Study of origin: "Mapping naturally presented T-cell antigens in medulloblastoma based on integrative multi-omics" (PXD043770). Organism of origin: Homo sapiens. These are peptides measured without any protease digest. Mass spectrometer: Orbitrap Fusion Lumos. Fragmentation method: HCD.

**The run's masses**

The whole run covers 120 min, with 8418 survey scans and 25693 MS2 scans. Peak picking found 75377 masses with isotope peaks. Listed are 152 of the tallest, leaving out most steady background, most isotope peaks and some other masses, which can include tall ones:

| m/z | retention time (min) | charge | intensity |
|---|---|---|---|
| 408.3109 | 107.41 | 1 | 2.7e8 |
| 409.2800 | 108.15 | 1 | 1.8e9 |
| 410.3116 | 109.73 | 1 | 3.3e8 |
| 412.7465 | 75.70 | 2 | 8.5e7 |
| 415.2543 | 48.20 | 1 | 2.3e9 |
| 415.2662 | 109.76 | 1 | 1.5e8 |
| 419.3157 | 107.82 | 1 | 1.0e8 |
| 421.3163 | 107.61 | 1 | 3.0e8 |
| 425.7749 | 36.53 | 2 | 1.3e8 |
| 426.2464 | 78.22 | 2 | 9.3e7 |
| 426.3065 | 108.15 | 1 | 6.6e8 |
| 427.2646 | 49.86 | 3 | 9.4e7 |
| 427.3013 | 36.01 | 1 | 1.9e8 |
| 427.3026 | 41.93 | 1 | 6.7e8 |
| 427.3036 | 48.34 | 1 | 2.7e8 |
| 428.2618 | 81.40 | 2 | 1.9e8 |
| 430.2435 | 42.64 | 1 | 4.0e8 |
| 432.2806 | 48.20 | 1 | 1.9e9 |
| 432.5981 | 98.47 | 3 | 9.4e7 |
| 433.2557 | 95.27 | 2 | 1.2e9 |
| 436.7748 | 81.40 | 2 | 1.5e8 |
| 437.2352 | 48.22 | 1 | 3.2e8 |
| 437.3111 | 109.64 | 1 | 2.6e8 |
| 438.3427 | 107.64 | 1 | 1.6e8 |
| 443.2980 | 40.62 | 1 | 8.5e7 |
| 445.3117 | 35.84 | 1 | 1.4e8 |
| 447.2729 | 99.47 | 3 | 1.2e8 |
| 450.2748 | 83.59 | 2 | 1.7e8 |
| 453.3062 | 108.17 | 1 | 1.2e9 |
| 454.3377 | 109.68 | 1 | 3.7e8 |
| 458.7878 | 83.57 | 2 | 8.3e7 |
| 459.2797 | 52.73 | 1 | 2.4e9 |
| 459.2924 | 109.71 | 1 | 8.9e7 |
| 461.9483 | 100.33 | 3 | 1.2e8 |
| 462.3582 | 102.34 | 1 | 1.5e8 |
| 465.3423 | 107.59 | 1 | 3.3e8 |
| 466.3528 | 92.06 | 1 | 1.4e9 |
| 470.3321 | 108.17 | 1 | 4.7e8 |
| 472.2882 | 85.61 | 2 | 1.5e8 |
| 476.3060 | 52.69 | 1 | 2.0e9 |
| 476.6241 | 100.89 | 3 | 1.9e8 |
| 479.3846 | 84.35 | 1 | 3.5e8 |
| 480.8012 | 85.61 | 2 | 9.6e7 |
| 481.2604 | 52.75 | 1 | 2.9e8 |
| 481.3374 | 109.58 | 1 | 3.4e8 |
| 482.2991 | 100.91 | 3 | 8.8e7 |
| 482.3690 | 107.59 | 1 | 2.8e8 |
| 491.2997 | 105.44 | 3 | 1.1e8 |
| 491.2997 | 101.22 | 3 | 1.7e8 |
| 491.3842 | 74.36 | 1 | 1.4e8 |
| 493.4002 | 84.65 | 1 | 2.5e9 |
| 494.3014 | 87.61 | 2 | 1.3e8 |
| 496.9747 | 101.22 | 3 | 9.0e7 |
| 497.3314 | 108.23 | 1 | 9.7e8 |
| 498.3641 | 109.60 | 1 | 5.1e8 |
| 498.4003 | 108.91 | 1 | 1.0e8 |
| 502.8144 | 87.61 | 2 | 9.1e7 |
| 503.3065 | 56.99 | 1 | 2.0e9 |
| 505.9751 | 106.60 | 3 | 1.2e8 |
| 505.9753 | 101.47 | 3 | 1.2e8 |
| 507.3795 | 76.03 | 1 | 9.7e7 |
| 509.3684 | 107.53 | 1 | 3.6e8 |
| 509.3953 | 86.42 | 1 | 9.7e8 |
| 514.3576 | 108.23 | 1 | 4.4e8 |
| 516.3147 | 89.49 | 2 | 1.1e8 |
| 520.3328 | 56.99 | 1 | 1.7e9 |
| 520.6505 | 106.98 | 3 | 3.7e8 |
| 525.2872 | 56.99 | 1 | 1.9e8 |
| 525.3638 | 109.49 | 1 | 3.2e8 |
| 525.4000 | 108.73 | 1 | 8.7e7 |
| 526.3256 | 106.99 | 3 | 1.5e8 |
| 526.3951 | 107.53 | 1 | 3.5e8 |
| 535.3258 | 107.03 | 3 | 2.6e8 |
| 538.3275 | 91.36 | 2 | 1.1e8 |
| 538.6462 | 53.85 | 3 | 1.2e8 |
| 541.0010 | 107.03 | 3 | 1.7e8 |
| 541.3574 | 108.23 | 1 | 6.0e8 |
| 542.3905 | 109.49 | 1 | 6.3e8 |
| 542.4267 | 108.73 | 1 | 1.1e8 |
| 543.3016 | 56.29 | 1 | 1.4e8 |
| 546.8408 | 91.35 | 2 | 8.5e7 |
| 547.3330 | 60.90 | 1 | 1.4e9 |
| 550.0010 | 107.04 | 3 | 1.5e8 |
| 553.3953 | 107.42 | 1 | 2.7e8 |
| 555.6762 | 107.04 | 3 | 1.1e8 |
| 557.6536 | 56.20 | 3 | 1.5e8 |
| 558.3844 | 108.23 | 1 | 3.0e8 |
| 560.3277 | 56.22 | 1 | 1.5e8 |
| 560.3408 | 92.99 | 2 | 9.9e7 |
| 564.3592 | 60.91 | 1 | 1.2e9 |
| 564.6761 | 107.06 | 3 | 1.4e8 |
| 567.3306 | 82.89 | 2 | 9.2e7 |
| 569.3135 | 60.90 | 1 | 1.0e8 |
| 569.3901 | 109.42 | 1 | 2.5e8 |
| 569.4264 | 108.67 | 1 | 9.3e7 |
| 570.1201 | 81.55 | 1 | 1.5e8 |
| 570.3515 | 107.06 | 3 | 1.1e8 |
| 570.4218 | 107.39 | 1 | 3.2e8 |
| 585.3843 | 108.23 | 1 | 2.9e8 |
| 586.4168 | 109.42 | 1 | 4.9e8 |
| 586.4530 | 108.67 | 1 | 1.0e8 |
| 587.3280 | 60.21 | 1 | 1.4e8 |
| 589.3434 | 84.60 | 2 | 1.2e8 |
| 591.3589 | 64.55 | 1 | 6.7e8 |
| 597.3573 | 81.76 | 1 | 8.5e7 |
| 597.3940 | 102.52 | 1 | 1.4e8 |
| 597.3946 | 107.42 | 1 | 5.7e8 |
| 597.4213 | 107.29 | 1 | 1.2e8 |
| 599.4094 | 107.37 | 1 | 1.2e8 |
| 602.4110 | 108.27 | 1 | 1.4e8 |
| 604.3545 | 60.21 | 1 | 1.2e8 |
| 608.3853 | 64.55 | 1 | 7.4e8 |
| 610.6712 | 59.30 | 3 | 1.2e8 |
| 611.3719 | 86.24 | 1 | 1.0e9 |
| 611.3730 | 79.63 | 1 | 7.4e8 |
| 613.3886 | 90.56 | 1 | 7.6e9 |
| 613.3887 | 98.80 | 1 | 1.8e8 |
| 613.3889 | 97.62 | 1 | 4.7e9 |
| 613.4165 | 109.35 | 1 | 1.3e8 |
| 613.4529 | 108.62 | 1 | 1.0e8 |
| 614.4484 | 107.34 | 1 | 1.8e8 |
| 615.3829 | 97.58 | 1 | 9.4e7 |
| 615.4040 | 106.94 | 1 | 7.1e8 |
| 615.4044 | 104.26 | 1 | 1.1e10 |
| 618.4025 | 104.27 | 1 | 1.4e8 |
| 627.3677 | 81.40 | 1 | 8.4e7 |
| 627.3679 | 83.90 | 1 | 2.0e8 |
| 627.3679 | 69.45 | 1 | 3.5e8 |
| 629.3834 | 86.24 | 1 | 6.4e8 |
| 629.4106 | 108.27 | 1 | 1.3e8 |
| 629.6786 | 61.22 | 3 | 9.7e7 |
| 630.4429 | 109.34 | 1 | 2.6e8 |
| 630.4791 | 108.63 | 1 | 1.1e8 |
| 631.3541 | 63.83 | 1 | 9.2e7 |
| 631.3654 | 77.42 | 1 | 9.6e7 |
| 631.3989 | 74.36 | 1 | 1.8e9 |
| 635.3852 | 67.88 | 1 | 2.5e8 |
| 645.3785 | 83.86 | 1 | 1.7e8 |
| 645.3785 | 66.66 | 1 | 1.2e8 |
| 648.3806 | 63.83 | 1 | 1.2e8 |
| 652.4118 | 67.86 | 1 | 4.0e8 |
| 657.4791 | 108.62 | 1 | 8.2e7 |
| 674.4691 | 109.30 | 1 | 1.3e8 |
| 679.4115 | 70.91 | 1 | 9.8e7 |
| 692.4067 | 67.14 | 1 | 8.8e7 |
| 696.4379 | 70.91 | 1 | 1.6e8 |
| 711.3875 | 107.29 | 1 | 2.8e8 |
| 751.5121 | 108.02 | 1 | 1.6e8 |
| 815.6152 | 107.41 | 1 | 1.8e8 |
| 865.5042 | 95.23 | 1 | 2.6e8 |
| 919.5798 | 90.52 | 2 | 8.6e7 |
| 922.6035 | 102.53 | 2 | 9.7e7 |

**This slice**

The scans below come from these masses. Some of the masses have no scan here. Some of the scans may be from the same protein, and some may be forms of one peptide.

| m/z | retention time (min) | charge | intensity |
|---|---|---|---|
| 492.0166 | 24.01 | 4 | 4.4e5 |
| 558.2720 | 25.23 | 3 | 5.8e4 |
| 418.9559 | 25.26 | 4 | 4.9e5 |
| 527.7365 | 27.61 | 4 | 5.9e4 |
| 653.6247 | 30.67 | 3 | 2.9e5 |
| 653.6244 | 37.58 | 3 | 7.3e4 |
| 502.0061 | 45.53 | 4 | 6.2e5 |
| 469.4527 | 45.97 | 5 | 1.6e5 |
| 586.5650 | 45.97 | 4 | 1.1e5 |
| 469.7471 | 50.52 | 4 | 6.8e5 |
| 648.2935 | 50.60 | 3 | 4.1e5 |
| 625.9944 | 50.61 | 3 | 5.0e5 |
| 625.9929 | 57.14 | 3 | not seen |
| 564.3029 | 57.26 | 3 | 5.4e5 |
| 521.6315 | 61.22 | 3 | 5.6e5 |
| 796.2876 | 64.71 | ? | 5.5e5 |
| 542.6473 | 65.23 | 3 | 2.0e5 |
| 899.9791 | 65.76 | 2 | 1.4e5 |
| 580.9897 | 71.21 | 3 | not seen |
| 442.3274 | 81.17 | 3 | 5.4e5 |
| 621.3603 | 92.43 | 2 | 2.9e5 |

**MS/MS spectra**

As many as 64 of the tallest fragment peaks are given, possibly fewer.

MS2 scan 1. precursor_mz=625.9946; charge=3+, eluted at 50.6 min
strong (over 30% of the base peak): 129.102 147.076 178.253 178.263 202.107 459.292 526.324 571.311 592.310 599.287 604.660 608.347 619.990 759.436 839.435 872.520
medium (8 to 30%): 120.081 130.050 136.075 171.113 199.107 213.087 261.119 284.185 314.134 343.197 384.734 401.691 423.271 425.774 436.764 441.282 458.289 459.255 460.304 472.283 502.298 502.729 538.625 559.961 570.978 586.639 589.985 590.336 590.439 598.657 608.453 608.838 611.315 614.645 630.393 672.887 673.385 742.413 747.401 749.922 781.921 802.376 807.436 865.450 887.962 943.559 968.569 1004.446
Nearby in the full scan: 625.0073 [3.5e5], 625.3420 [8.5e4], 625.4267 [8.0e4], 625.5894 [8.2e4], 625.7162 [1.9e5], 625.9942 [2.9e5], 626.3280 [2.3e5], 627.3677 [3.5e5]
Likeliest peptide: TPDAM(+15.99)KAAMALEKKLNQ
Chance of being right: 99%
Source protein: Ferritin light chain (FTL, P02792)
Peak identities: y1-NH3 (130.050); y1 (147.076); a2 (171.113); b2 (199.107); y2 (261.119); b3 (314.134); b8^2+ (401.691); y7^2+ (436.764); y8^2+ (472.283); y4 (502.298); b10^2+ (502.729); y15^3+ (559.961); y16^3+ (592.310); parent-CH4SO^3+ (604.660); y11^2+ (608.838); parent-H2O^3+ (619.990); y5 (630.393); y12^2+ (672.887); y12^2+ M+1 (673.385); y6-NH3 (742.413); y14-CH4SO^2+ (749.922); y6 (759.436); y14^2+ (781.921); b8 (802.376); y15-CH4SO^2+ (807.436); y15^2+ (839.435); b16^2+ (865.450); y7 (872.520); y16^2+ (887.962); y8 (943.559); b10 (1004.446)

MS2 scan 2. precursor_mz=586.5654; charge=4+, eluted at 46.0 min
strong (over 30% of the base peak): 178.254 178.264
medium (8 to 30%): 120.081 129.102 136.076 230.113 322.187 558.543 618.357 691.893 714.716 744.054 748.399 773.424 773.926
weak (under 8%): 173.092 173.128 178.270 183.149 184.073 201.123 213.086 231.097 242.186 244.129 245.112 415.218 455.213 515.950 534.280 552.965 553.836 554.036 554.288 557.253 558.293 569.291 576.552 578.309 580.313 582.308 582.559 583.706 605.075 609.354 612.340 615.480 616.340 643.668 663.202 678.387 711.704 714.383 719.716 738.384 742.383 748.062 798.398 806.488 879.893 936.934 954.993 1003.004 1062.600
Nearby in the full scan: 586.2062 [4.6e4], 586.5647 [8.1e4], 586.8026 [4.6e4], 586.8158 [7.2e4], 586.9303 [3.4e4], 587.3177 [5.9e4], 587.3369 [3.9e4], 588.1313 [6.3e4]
Likeliest peptide: LPKDTDQYFETKAKKLDFR
Chance of being right: 99%
Source protein: Very large A-kinase anchor protein (CRYBG3, Q68DQ2)
Peak identities: immonium F (120.081); immonium Y (136.076); a2 (183.149); y2 (322.187); y12^3+ (515.950); y9^2+ (553.836); int. PKDTD (557.253); y18^4+ (558.293); y18^4+ M+1 (558.543); parent-NH3^4+ (582.308); parent-NH3^4+ M+1 (582.559); y10-H2O^2+ (609.354); y10^2+ (618.357); y5 (678.387); y11^2+ (691.893); y17^3+ (711.704); y18^3+ (744.054); y12^2+ (773.424); y12^2+ M+1 (773.926); b7 (798.398); y6 (806.488); y16^2+ (1003.004)

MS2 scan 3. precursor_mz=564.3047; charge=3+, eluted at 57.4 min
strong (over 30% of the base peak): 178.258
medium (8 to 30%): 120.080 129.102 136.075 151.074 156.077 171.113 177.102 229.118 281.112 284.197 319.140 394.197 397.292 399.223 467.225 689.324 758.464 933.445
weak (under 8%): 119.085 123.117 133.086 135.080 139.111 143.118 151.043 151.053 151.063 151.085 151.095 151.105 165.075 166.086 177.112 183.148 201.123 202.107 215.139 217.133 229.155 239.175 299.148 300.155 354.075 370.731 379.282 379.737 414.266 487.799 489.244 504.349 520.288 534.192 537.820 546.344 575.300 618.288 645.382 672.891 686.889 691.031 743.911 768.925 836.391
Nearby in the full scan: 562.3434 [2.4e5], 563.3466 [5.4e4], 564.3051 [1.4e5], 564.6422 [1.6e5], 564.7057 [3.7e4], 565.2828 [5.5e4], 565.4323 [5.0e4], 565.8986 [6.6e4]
Likeliest peptide: GFGVRKLPFAEGLYH
Chance of being right: 99%
Source protein: Neuroendocrine convertase 2 (PCSK2, P16519)
Peak identities: immonium F (120.080); immonium Y (136.075); y1 (156.077); a2 (177.102); int. EGL (300.155); y2 (319.140); b7-H2O^2+ (370.731); b7^2+ (379.737); y8^2+ (467.225); y4 (489.244); y5 (618.288); b6 (645.382); b13^2+ (686.889); y6 (689.324); y13^2+ (743.911); b7 (758.464); y7 (836.391); y8 (933.445)

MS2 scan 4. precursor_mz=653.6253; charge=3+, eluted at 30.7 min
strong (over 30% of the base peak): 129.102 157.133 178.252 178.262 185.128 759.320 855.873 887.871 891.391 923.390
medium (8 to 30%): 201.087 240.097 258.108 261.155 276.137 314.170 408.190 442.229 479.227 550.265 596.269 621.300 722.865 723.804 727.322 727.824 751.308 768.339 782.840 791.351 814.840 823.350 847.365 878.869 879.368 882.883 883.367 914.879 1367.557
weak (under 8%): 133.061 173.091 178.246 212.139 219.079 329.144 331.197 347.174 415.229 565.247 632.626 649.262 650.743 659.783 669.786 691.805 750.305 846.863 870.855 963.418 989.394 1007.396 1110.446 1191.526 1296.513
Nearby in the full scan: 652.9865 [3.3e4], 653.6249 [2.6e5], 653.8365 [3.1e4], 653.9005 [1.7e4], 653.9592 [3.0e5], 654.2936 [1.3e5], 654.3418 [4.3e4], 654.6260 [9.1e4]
Likeliest peptide: EQAERYDDM(+15.99)AAAMKNVT
Chance of being right: 85%
Source protein: 14-3-3 protein gamma (YWHAG, P61981)
Peak identities: b2-H2O (240.097); b2 (258.108); b3 (329.144); b5-H2O (596.269); b15^2+ (870.855); b8-H2O (989.394); b8 (1007.396); b11 (1296.513); b12 (1367.557)

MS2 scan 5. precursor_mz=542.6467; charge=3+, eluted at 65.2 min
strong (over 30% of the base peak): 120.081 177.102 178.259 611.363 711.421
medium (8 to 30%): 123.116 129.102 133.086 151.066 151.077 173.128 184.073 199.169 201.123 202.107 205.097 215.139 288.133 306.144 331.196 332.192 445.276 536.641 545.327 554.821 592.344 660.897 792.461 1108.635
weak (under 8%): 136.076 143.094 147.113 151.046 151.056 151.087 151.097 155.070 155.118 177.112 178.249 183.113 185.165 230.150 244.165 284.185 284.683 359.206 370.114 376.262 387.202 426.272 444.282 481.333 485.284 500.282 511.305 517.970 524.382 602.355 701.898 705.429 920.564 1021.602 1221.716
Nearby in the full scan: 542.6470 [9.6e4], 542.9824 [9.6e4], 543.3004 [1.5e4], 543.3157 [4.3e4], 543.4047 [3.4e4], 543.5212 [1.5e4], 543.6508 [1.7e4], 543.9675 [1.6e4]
Likeliest peptide: GFTVLSTKSLFLGQK
Chance of being right: 99%
Source protein: Core histone macro-H2A.1 (MACROH2A1, O75367)
Peak identities: immonium F (120.081); y1-H2O (129.102); y1 (147.113); int. TV-CO (173.128); a2 (177.102); int. TV-H2O (183.113); int. TV (201.123); b2 (205.097); int. TK (230.150); b3-H2O (288.133); b3 (306.144); y3 (332.192); b4-H2O (387.202); y4 (445.276); b5-H2O (500.282); y9^2+ (511.305); parent-H2O^3+ (536.641); y10^2+ (554.821); y5 (592.344); y11-H2O^2+ (602.355); y11^2+ (611.363); y12^2+ (660.897); y6 (705.429); y13^2+ (711.421); y7 (792.461); y9 (1021.602); y10 (1108.635); y11 (1221.716)

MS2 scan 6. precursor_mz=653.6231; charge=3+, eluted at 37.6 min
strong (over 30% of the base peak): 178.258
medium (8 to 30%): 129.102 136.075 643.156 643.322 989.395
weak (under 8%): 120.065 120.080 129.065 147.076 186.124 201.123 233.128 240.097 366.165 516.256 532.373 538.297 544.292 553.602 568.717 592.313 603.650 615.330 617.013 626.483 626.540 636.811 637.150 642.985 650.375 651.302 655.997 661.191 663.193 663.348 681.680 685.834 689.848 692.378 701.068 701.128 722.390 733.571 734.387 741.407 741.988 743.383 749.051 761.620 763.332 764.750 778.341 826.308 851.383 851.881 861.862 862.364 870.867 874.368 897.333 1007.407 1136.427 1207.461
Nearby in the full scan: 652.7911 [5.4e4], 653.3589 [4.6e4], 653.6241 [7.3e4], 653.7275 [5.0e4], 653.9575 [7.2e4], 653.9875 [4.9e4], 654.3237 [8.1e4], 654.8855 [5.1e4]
Likeliest peptide: EQAERYDDM(+15.99)AAAMKNVT
Chance of being right: 90%
Source protein: 14-3-3 protein gamma (YWHAG, P61981)
Peak identities: y1 (120.065); immonium Y (136.075); y2-H2O (201.123); b2-H2O (240.097); b9-H2O^2+ (568.717); y5 (592.313); y6 (663.348); y7 (734.387); y15^2+ (851.383); b15-H2O^2+ (861.862); b15-NH3^2+ (862.364); b15^2+ (870.867); b7-H2O (874.368); b8-H2O (989.395); b8 (1007.407); b9-H2O (1136.427); b10-H2O (1207.461)

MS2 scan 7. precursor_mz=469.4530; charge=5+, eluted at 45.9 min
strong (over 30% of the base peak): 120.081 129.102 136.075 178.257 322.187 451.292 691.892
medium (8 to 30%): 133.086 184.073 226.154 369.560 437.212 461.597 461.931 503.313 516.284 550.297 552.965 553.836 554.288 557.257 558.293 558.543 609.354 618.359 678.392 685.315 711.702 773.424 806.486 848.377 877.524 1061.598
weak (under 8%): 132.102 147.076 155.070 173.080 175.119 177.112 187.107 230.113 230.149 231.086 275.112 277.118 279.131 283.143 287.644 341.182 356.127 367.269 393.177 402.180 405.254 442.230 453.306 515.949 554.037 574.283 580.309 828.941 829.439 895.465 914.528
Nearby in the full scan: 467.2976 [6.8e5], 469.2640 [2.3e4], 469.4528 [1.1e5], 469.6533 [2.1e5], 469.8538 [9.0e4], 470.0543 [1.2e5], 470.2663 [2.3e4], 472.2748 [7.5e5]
The same neutral mass as scan 2, at another charge and at about the same time. Recurring here: that scan's y5, y6, y9^2+, y10^2+, y11^2+, y12^2+, y12^3+ and y17^3+.
Likeliest peptide: LPKDTDQYFETKAKKLDFR
Chance of being right: 99%
Source protein: Very large A-kinase anchor protein (CRYBG3, Q68DQ2)
Peak identities: immonium F (120.081); immonium Y (136.075); y1 (175.119); int. PK (226.154); int. TK (230.149); int. FE (277.118); y2 (322.187); int. PKD (341.182); y9^3+ (369.560); y3 (437.212); int. PKDT (442.230); y11^3+ (461.597); y11^3+ M+1 (461.931); y8^2+ (503.313); y12^3+ (515.949); y12^3+ M+1 (516.284); y4 (550.297); y9^2+ (553.836); int. PKDTD (557.257); y10-H2O^2+ (609.354); y10^2+ (618.359); y5 (678.392); int. PKDTDQ (685.315); y11^2+ (691.892); y17^3+ (711.702); y12^2+ (773.424); y6 (806.486); y13-NH3^2+ (828.941); y13-NH3^2+ M+1 (829.439); y7 (877.524)

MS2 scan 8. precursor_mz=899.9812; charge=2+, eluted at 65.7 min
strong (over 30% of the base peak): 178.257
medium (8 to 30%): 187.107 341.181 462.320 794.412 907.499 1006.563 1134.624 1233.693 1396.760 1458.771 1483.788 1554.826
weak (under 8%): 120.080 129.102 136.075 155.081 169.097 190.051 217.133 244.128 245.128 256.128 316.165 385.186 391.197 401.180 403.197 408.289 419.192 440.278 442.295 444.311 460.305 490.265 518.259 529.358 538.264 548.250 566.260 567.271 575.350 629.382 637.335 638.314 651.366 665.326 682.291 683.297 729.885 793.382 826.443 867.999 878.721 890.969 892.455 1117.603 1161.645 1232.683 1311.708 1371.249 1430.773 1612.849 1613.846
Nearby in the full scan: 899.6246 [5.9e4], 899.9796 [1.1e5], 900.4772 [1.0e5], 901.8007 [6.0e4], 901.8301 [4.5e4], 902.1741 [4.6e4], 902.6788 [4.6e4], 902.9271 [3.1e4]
Likeliest peptide: FPASYVQVIRAPEPGPA
Chance of being right: 99%
Source protein: Sorting nexin-18 (SNX18, Q96RF0)
Peak identities: immonium F (120.080); immonium Y (136.075); int. PG (155.081); y2-H2O (169.097); y2 (187.107); a2 (217.133); y3 (244.128); b2 (245.128); int. PAS (256.128); b3 (316.165); y4 (341.181); b4-H2O (385.186); int. YVQ (391.197); b4 (403.197); int. PASY (419.192); int. YVQV (490.265); int. PASYV (518.259); a5 (538.264); b5-H2O (548.250); b5 (566.260); y6 (567.271); a6 (637.335); y7 (638.314); b6 (665.326); b13^2+ (729.885); b7 (793.382); y8 (794.412); y16^2+ (826.443); parent-H2O^2+ (890.969); b8 (892.455); y9 (907.499); y10 (1006.563); y11-NH3 (1117.603); y11 (1134.624); b10 (1161.645); b11 (1232.683); y12 (1233.693); b12-H2O (1311.708); y13 (1396.760); a13 (1430.773); b13 (1458.771); y14 (1483.788); y15 (1554.826); b15 (1612.849); b15 M+1 (1613.846)

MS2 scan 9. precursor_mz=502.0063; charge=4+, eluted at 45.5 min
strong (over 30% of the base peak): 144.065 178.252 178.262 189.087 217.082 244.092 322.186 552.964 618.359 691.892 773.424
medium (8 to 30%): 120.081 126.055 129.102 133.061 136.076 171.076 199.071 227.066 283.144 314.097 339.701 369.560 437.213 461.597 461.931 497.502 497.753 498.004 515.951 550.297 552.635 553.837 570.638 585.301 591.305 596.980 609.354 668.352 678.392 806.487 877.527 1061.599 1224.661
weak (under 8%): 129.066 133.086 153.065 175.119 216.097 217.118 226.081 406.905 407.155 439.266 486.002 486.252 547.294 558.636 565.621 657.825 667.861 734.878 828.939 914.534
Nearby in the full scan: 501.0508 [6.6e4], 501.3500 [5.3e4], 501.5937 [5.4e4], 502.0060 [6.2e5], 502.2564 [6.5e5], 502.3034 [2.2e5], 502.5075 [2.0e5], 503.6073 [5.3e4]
Against scan 7, the neutral mass is about 338.23 Da lighter. The peaks in common include that scan's y7, y9^2+, y9^3+, y10^2+, y11^2+, y11^3+, y12^2+ and y12^3+.
Likeliest peptide: DTDQYFETKAKKLDFR
Chance of being right: 99%
Source protein: Very large A-kinase anchor protein (CRYBG3, Q68DQ2)
Peak identities: immonium F (120.081); immonium Y (136.076); y1 (175.119); a2 (189.087); b2-H2O (199.071); int. DQ-CO (216.097); b2 (217.082); int. DQ (244.092); b3-H2O (314.097); y2 (322.186); y5^2+ (339.701); y9^3+ (369.560); int. DQY (407.155); y3 (437.213); y7^2+ (439.266); y11^3+ (461.597); y11^3+ M+1 (461.931); parent-H2O^4+ (497.502); parent-NH3^4+ (497.753); parent-NH3^4+ M+1 (498.004); y12^3+ (515.951); y4 (550.297); y9^2+ (553.837); y13^3+ (558.636); y14^3+ (596.980); y10-H2O^2+ (609.354); y10^2+ (618.359); y5 (678.392); y11^2+ (691.892); y12^2+ (773.424); y6 (806.487); y13-NH3^2+ (828.939); y7 (877.527)

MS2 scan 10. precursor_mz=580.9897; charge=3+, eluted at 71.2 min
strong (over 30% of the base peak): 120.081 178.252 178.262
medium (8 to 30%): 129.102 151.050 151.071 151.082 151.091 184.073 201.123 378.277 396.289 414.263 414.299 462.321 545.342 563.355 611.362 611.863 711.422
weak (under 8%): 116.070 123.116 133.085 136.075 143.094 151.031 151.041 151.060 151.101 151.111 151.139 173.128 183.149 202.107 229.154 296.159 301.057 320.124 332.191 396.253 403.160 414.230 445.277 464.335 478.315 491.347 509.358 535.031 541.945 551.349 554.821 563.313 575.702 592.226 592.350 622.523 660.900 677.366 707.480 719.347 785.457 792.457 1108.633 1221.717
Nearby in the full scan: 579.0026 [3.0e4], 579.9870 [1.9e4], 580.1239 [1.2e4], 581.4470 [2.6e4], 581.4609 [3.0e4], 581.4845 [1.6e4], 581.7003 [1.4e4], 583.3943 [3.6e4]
Against scan 5, the neutral mass is about 115.03 Da heavier. Recurring here: that scan's y5, y7, y10, y10^2+, y11, y11^2+, y12^2+ and y13^2+. Shifted by that mass: scan 5's b2 to 320.124 (b3 here).
Likeliest peptide: DGFTVLSTKSLFLGQK
Chance of being right: 99%
Source protein: Core histone macro-H2A.1 (MACROH2A1, O75367)
Peak identities: immonium F (120.081); y1-H2O (129.102); b3 (320.124); y3 (332.191); b4-H2O (403.160); y4 (445.277); y10^2+ (554.821); y5 (592.350); y11^2+ (611.362); y11^2+ M+1 (611.863); y12^2+ (660.900); y13^2+ (711.422); y7 (792.457); y10 (1108.633); y11 (1221.717)

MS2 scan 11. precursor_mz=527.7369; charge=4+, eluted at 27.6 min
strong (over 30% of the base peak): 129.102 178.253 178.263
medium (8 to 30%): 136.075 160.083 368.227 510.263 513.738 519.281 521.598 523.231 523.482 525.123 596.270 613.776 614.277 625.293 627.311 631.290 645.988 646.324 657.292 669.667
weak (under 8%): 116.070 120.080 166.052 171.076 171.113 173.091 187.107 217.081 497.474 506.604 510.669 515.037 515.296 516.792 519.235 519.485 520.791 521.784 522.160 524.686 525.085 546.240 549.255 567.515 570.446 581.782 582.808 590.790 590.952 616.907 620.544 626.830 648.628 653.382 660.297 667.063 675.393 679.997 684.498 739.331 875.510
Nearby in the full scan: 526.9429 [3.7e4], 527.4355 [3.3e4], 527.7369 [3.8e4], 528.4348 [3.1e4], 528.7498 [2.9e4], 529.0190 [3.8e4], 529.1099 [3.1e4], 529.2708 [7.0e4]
Likeliest peptide: ESSEKAYSEAHEISKEHM(+15.99)
Chance of being right: 85%
Source protein: 14-3-3 protein gamma (YWHAG, P61981)
Peak identities: immonium Y (136.075); y1 (166.052); b2 (217.081); y8^2+ (513.738); parent-H2O^4+ (523.231); parent-NH3^4+ (523.482); y9^2+ (549.255); y10^2+ (613.776); b6-H2O (614.277); y11-CH4SO^2+ (625.293); y16^3+ (631.290); y11^2+ (657.292); y17^3+ (660.297)

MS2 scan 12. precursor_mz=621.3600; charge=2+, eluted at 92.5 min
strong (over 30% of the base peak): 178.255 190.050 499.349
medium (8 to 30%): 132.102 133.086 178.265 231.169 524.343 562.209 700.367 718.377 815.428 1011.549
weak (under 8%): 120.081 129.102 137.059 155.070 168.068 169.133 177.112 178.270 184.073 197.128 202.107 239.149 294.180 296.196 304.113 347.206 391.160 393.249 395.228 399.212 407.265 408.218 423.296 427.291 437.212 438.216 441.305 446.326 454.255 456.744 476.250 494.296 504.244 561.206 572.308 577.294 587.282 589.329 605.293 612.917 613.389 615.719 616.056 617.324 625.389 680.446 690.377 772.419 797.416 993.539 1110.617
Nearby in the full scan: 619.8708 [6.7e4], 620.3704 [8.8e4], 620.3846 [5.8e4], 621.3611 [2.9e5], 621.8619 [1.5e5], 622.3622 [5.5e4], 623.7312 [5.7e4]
Likeliest peptide: LGGFEITPPVVL
Chance of being right: 99%
Source protein: Nucleophosmin (NPM1, P06748)
Peak identities: immonium F (120.081); y1 (132.102); y2 (231.169); int. PPV (294.180); int. PVV (296.196); int. GGFE (391.160); int. PPVV (393.249); int. TPPV (395.228); y4 (427.291); a5 (476.250); b5 (504.244); y5 (524.343); a6 (589.329); b6 (617.324); y6 (625.389); a7 (690.377); b7-H2O (700.367); b7 (718.377); b8-H2O (797.416); b8 (815.428); b10-H2O (993.539); b10 (1011.549); b11 (1110.617)

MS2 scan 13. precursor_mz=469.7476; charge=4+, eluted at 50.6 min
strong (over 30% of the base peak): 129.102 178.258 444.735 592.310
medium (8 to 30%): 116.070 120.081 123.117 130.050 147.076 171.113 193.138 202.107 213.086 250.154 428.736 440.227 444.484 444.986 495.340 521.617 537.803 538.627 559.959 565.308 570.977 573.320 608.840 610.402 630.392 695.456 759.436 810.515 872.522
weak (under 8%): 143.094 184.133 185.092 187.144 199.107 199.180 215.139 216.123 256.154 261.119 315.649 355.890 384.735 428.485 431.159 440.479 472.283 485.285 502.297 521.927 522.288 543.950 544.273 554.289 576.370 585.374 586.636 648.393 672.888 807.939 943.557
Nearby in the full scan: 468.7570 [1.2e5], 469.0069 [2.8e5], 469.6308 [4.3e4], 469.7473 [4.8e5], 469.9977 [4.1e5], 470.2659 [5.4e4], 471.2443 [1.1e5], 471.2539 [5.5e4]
Same neutral mass as scan 1, in a different charge state and at about the same time. Recurring here: scan 1's y6, y7, y8, y8^2+, y11^2+, y12^2+, y15^3+ and y16^3+.
Likeliest peptide: TPDAM(+15.99)KAAMALEKKLNQ
Chance of being right: 99%
Source protein: Ferritin light chain (FTL, P02792)
Peak identities: y1-NH3 (130.050); y1 (147.076); a2 (171.113); b2 (199.107); y2 (261.119); int. PDAM(+15.99) (431.159); y16^4+ (444.484); y16^4+ M+1 (444.735); y16^4+ M+2 (444.986); y8^2+ (472.283); y4 (502.297); y14^3+ (521.617); y9^2+ (537.803); y15^3+ (559.959); y10^2+ (573.320); y16^3+ (592.310); y11^2+ (608.840); y5 (630.392); y12^2+ (672.888); y6 (759.436); y7 (872.522); y8 (943.557)

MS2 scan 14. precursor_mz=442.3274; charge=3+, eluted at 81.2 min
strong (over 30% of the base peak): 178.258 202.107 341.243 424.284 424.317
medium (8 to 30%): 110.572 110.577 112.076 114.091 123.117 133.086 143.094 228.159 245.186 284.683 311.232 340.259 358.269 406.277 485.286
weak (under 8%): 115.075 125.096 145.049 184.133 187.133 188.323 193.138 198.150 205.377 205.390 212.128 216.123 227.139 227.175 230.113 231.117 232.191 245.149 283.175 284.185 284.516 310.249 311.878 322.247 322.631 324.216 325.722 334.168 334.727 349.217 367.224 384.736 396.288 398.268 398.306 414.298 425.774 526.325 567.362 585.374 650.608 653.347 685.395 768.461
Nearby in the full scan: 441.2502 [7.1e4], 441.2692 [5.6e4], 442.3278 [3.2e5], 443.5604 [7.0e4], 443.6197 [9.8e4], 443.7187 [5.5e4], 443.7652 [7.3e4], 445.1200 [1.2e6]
Likeliest peptide: not identified

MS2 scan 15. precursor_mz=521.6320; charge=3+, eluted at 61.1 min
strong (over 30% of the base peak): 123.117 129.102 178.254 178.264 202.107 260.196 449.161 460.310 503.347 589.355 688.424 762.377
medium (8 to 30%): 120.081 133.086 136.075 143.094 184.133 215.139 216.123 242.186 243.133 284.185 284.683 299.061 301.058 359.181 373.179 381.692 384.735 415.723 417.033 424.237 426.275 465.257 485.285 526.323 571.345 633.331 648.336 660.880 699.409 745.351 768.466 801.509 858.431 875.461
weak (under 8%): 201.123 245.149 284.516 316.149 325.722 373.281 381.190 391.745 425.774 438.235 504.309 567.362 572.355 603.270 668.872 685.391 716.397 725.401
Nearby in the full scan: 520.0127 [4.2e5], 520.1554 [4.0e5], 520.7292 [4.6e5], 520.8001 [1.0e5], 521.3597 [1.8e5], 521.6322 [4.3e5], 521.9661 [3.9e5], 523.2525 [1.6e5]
Likeliest peptide: LEKNYNLVESLKL
Chance of being right: 99%
Source protein: Heparin cofactor 2 (SERPIND1, P05546)
Peak identities: immonium Y (136.075); a2 (215.139); y2-H2O (242.186); b2 (243.133); y2 (260.196); int. VES (316.149); b6-NH3^2+ (373.179); y3 (373.281); b6^2+ (381.692); b7^2+ (438.235); y4 (460.310); y5-H2O (571.345); y5 (589.355); b5 (648.336); y11^2+ (660.880); y6 (688.424); b12^2+ (716.397); y12^2+ (725.401); b6-NH3 (745.351); b6 (762.377); y7 (801.509); b7-NH3 (858.431); b7 (875.461)

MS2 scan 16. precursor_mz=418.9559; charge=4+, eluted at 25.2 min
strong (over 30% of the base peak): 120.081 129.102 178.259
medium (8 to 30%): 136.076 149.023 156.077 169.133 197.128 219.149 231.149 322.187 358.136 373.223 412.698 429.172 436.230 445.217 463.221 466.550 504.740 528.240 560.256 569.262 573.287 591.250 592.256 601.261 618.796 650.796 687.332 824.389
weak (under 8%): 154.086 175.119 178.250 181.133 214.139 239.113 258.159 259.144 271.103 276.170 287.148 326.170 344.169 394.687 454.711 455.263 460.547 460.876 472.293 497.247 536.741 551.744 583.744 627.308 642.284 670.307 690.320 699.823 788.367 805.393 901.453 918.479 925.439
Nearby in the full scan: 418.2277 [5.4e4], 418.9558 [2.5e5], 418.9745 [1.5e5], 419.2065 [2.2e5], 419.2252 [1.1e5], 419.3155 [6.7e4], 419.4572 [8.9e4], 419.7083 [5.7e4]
Likeliest peptide: KFPVEM(+15.99)THNHNFR
Chance of being right: 99%
Source protein: Heparin cofactor 2 (SERPIND1, P05546)
Peak identities: immonium F (120.081); y1 (175.119); b2-H2O (258.159); b2-NH3 (259.144); b2 (276.170); y4^2+ (287.148); y2 (322.187); int. PVE (326.170); y5^2+ (344.169); b3 (373.223); y6^2+ (412.698); y3 (436.230); y7-NH3^2+ (454.711); b4-NH3 (455.263); y7^2+ (463.221); y11^3+ (466.550); b4 (472.293); y8-CH4SO^2+ (504.740); y8^2+ (536.741); y9-CH4SO^2+ (569.262); y4 (573.287); y9-H2O^2+ (592.256); y9^2+ (601.261); y10-CH4SO^2+ (618.796); y10-NH3^2+ (642.284); y10^2+ (650.796); y5-NH3 (670.307); y5 (687.332); y11-H2O^2+ (690.320); y6 (824.389); y7 (925.439)
Likely interfering peptide: KRDNYQIKVVASDH/4 at m/z 418.97, with y1 (156.077); y2 (271.103); y3 (358.136); y4 (429.172); y5 (528.240); y6 (627.308); b6 (805.393); b7 (918.479)

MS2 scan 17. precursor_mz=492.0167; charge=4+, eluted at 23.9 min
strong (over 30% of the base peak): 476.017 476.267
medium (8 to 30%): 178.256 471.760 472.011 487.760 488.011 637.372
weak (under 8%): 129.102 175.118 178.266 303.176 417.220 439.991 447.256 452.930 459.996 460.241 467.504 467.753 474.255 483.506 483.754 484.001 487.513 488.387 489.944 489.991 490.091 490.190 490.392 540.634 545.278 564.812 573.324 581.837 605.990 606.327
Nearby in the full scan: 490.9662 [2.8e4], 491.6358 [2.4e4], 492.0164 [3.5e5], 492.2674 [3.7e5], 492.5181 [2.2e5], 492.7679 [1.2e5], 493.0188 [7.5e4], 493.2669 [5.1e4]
Likeliest peptide: KREGYERLLKM(+15.99)QNQR
Chance of being right: 90%
Source protein: Ferritin light chain (FTL, P02792)
Peak identities: y1 (175.118); y2 (303.176); y3 (417.220); b7^2+ (460.241); parent-CH4SO^4+ (476.017); parent-CH4SO^4+ M+1 (476.267); parent-H2O^4+ (487.513); parent-NH3^4+ (487.760); parent-NH3^4+ M+1 (488.011); y4 (545.278); b9-NH3^2+ (564.812); b9^2+ (573.324); b10^2+ (637.372)

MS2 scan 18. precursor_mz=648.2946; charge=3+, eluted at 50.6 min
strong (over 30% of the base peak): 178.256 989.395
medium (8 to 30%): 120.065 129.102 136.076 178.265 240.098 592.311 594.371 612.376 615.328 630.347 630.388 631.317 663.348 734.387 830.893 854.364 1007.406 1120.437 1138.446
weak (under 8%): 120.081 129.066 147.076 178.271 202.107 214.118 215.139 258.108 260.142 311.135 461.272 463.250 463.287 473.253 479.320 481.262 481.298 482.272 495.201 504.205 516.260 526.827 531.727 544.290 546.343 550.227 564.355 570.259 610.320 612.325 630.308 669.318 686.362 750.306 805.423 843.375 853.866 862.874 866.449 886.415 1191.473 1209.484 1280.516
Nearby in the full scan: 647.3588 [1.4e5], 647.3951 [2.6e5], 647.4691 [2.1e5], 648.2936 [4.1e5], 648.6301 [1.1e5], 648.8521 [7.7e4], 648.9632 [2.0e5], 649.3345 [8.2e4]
Compared with scan 6, the neutral mass is about 15.99 Da lighter. Recurring here: that scan's b8, y1, y5, y6 and y7. Moved by the same mass, divided by the ion's charge: that scan's b15^2+ to 862.874.
Likeliest peptide: EQAERYDDMAAAMKNVT
Chance of being right: 99%
Source protein: 14-3-3 protein gamma (YWHAG, P61981)
Peak identities: y1 (120.065); immonium Y (136.076); int. AAA (214.118); b2-H2O (240.098); b2 (258.108); b3-H2O (311.135); y4 (461.272); int. MKNV (473.253); b8-H2O^2+ (495.201); b8^2+ (504.205); int. RYDD (550.227); y5 (592.311); y6 (663.348); y7 (734.387); y8 (805.423); b15-H2O^2+ (853.866); b15-NH3^2+ (854.364); b15^2+ (862.874); b8-H2O (989.395); b8 (1007.406); b9-H2O (1120.437); b9 (1138.446); b10-H2O (1191.473); b10 (1209.484); b11 (1280.516)

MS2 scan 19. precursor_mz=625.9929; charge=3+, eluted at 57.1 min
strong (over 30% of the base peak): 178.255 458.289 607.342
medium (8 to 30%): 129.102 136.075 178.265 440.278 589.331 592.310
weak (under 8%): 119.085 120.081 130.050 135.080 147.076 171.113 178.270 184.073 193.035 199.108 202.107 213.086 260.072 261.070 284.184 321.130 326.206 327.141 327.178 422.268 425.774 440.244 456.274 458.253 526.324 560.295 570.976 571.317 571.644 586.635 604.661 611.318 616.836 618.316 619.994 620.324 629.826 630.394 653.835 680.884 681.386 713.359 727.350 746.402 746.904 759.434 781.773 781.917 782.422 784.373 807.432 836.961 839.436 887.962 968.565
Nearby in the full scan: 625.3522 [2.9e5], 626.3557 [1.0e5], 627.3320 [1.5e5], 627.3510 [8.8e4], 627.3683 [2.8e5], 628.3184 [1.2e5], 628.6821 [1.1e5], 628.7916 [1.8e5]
The same neutral mass as scan 13, at another charge, but 7 min later. A modification may sit on another residue here, which would move the fragments between the two sites. Recurring here: that scan's b2, y1, y5, y6 and y16^3+.
Likeliest peptide: TPDAMKAAM(+15.99)ALEKKLNQ
Chance of being right: 90%
Source protein: Ferritin light chain (FTL, P02792)
Peak identities: y1-NH3 (130.050); y1 (147.076); a2 (171.113); b2 (199.108); y16^3+ (592.310); parent-CH4SO^3+ (604.661); y11^2+ (616.836); parent-H2O^3+ (619.994); parent-NH3^3+ (620.324); y5 (630.394); y12^2+ (680.884); y12^2+ M+1 (681.386); y13^2+ (746.402); y13^2+ M+1 (746.904); y6 (759.434); y14^2+ (781.917); y14^2+ M+1 (782.422); y15-CH4SO^2+ (807.432); y15^2+ (839.436); y16^2+ (887.962)

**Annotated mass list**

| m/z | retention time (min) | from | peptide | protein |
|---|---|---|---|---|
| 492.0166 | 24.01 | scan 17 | KREGYERLLKM(+15.99)QNQR | FTL |
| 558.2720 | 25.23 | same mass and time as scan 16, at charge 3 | KFPVEM(+15.99)THNHNFR | SERPIND1 |
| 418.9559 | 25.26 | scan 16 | KFPVEM(+15.99)THNHNFR | SERPIND1 |
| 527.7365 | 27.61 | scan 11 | ESSEKAYSEAHEISKEHM(+15.99) | YWHAG |
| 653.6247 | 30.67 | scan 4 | EQAERYDDM(+15.99)AAAMKNVT | YWHAG |
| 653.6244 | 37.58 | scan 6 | EQAERYDDM(+15.99)AAAMKNVT | YWHAG |
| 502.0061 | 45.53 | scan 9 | DTDQYFETKAKKLDFR | CRYBG3 |
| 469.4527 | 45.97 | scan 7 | LPKDTDQYFETKAKKLDFR | CRYBG3 |
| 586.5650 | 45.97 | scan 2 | LPKDTDQYFETKAKKLDFR | CRYBG3 |
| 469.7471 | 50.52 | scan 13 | TPDAM(+15.99)KAAMALEKKLNQ | FTL |
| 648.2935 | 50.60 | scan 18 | EQAERYDDMAAAMKNVT | YWHAG |
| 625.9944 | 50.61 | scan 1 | TPDAM(+15.99)KAAMALEKKLNQ | FTL |
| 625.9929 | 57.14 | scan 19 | TPDAMKAAM(+15.99)ALEKKLNQ | FTL |
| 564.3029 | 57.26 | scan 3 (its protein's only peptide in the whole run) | GFGVRKLPFAEGLYH | PCSK2 (rests on one peptide) |
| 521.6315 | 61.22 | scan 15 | LEKNYNLVESLKL | SERPIND1 |
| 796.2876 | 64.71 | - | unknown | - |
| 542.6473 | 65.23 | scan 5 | GFTVLSTKSLFLGQK | MACROH2A1 |
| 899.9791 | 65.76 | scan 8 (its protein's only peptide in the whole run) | FPASYVQVIRAPEPGPA | SNX18 (rests on one peptide) |
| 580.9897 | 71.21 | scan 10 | DGFTVLSTKSLFLGQK | MACROH2A1 |
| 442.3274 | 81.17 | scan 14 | unknown | - |
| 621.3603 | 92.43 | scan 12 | LGGFEITPPVVL | NPM1 |

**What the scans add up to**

- Scans 1, 13, 17 and 19: 2 peptides of Ferritin light chain (FTL, P02792). These scans cover residues 59-73 and 93-109 of its 175 residues.
- Scans 2, 7 and 9: 2 peptides of Very large A-kinase anchor protein (CRYBG3, Q68DQ2). These scans cover residues 555-573 of its 2970 residues.
- Scans 4, 6, 11 and 18: 2 peptides of 14-3-3 protein gamma (YWHAG, P61981). These scans cover residues 15-31 and 148-165 of its 247 residues.
- Scans 5 and 10: 2 peptides of Core histone macro-H2A.1 (MACROH2A1, O75367). These scans cover residues 181-196 of its 369 residues.
- Scans 15 and 16: 2 peptides of Heparin cofactor 2 (SERPIND1, P05546). These scans cover residues 302-314 and 399-411 of its 499 residues.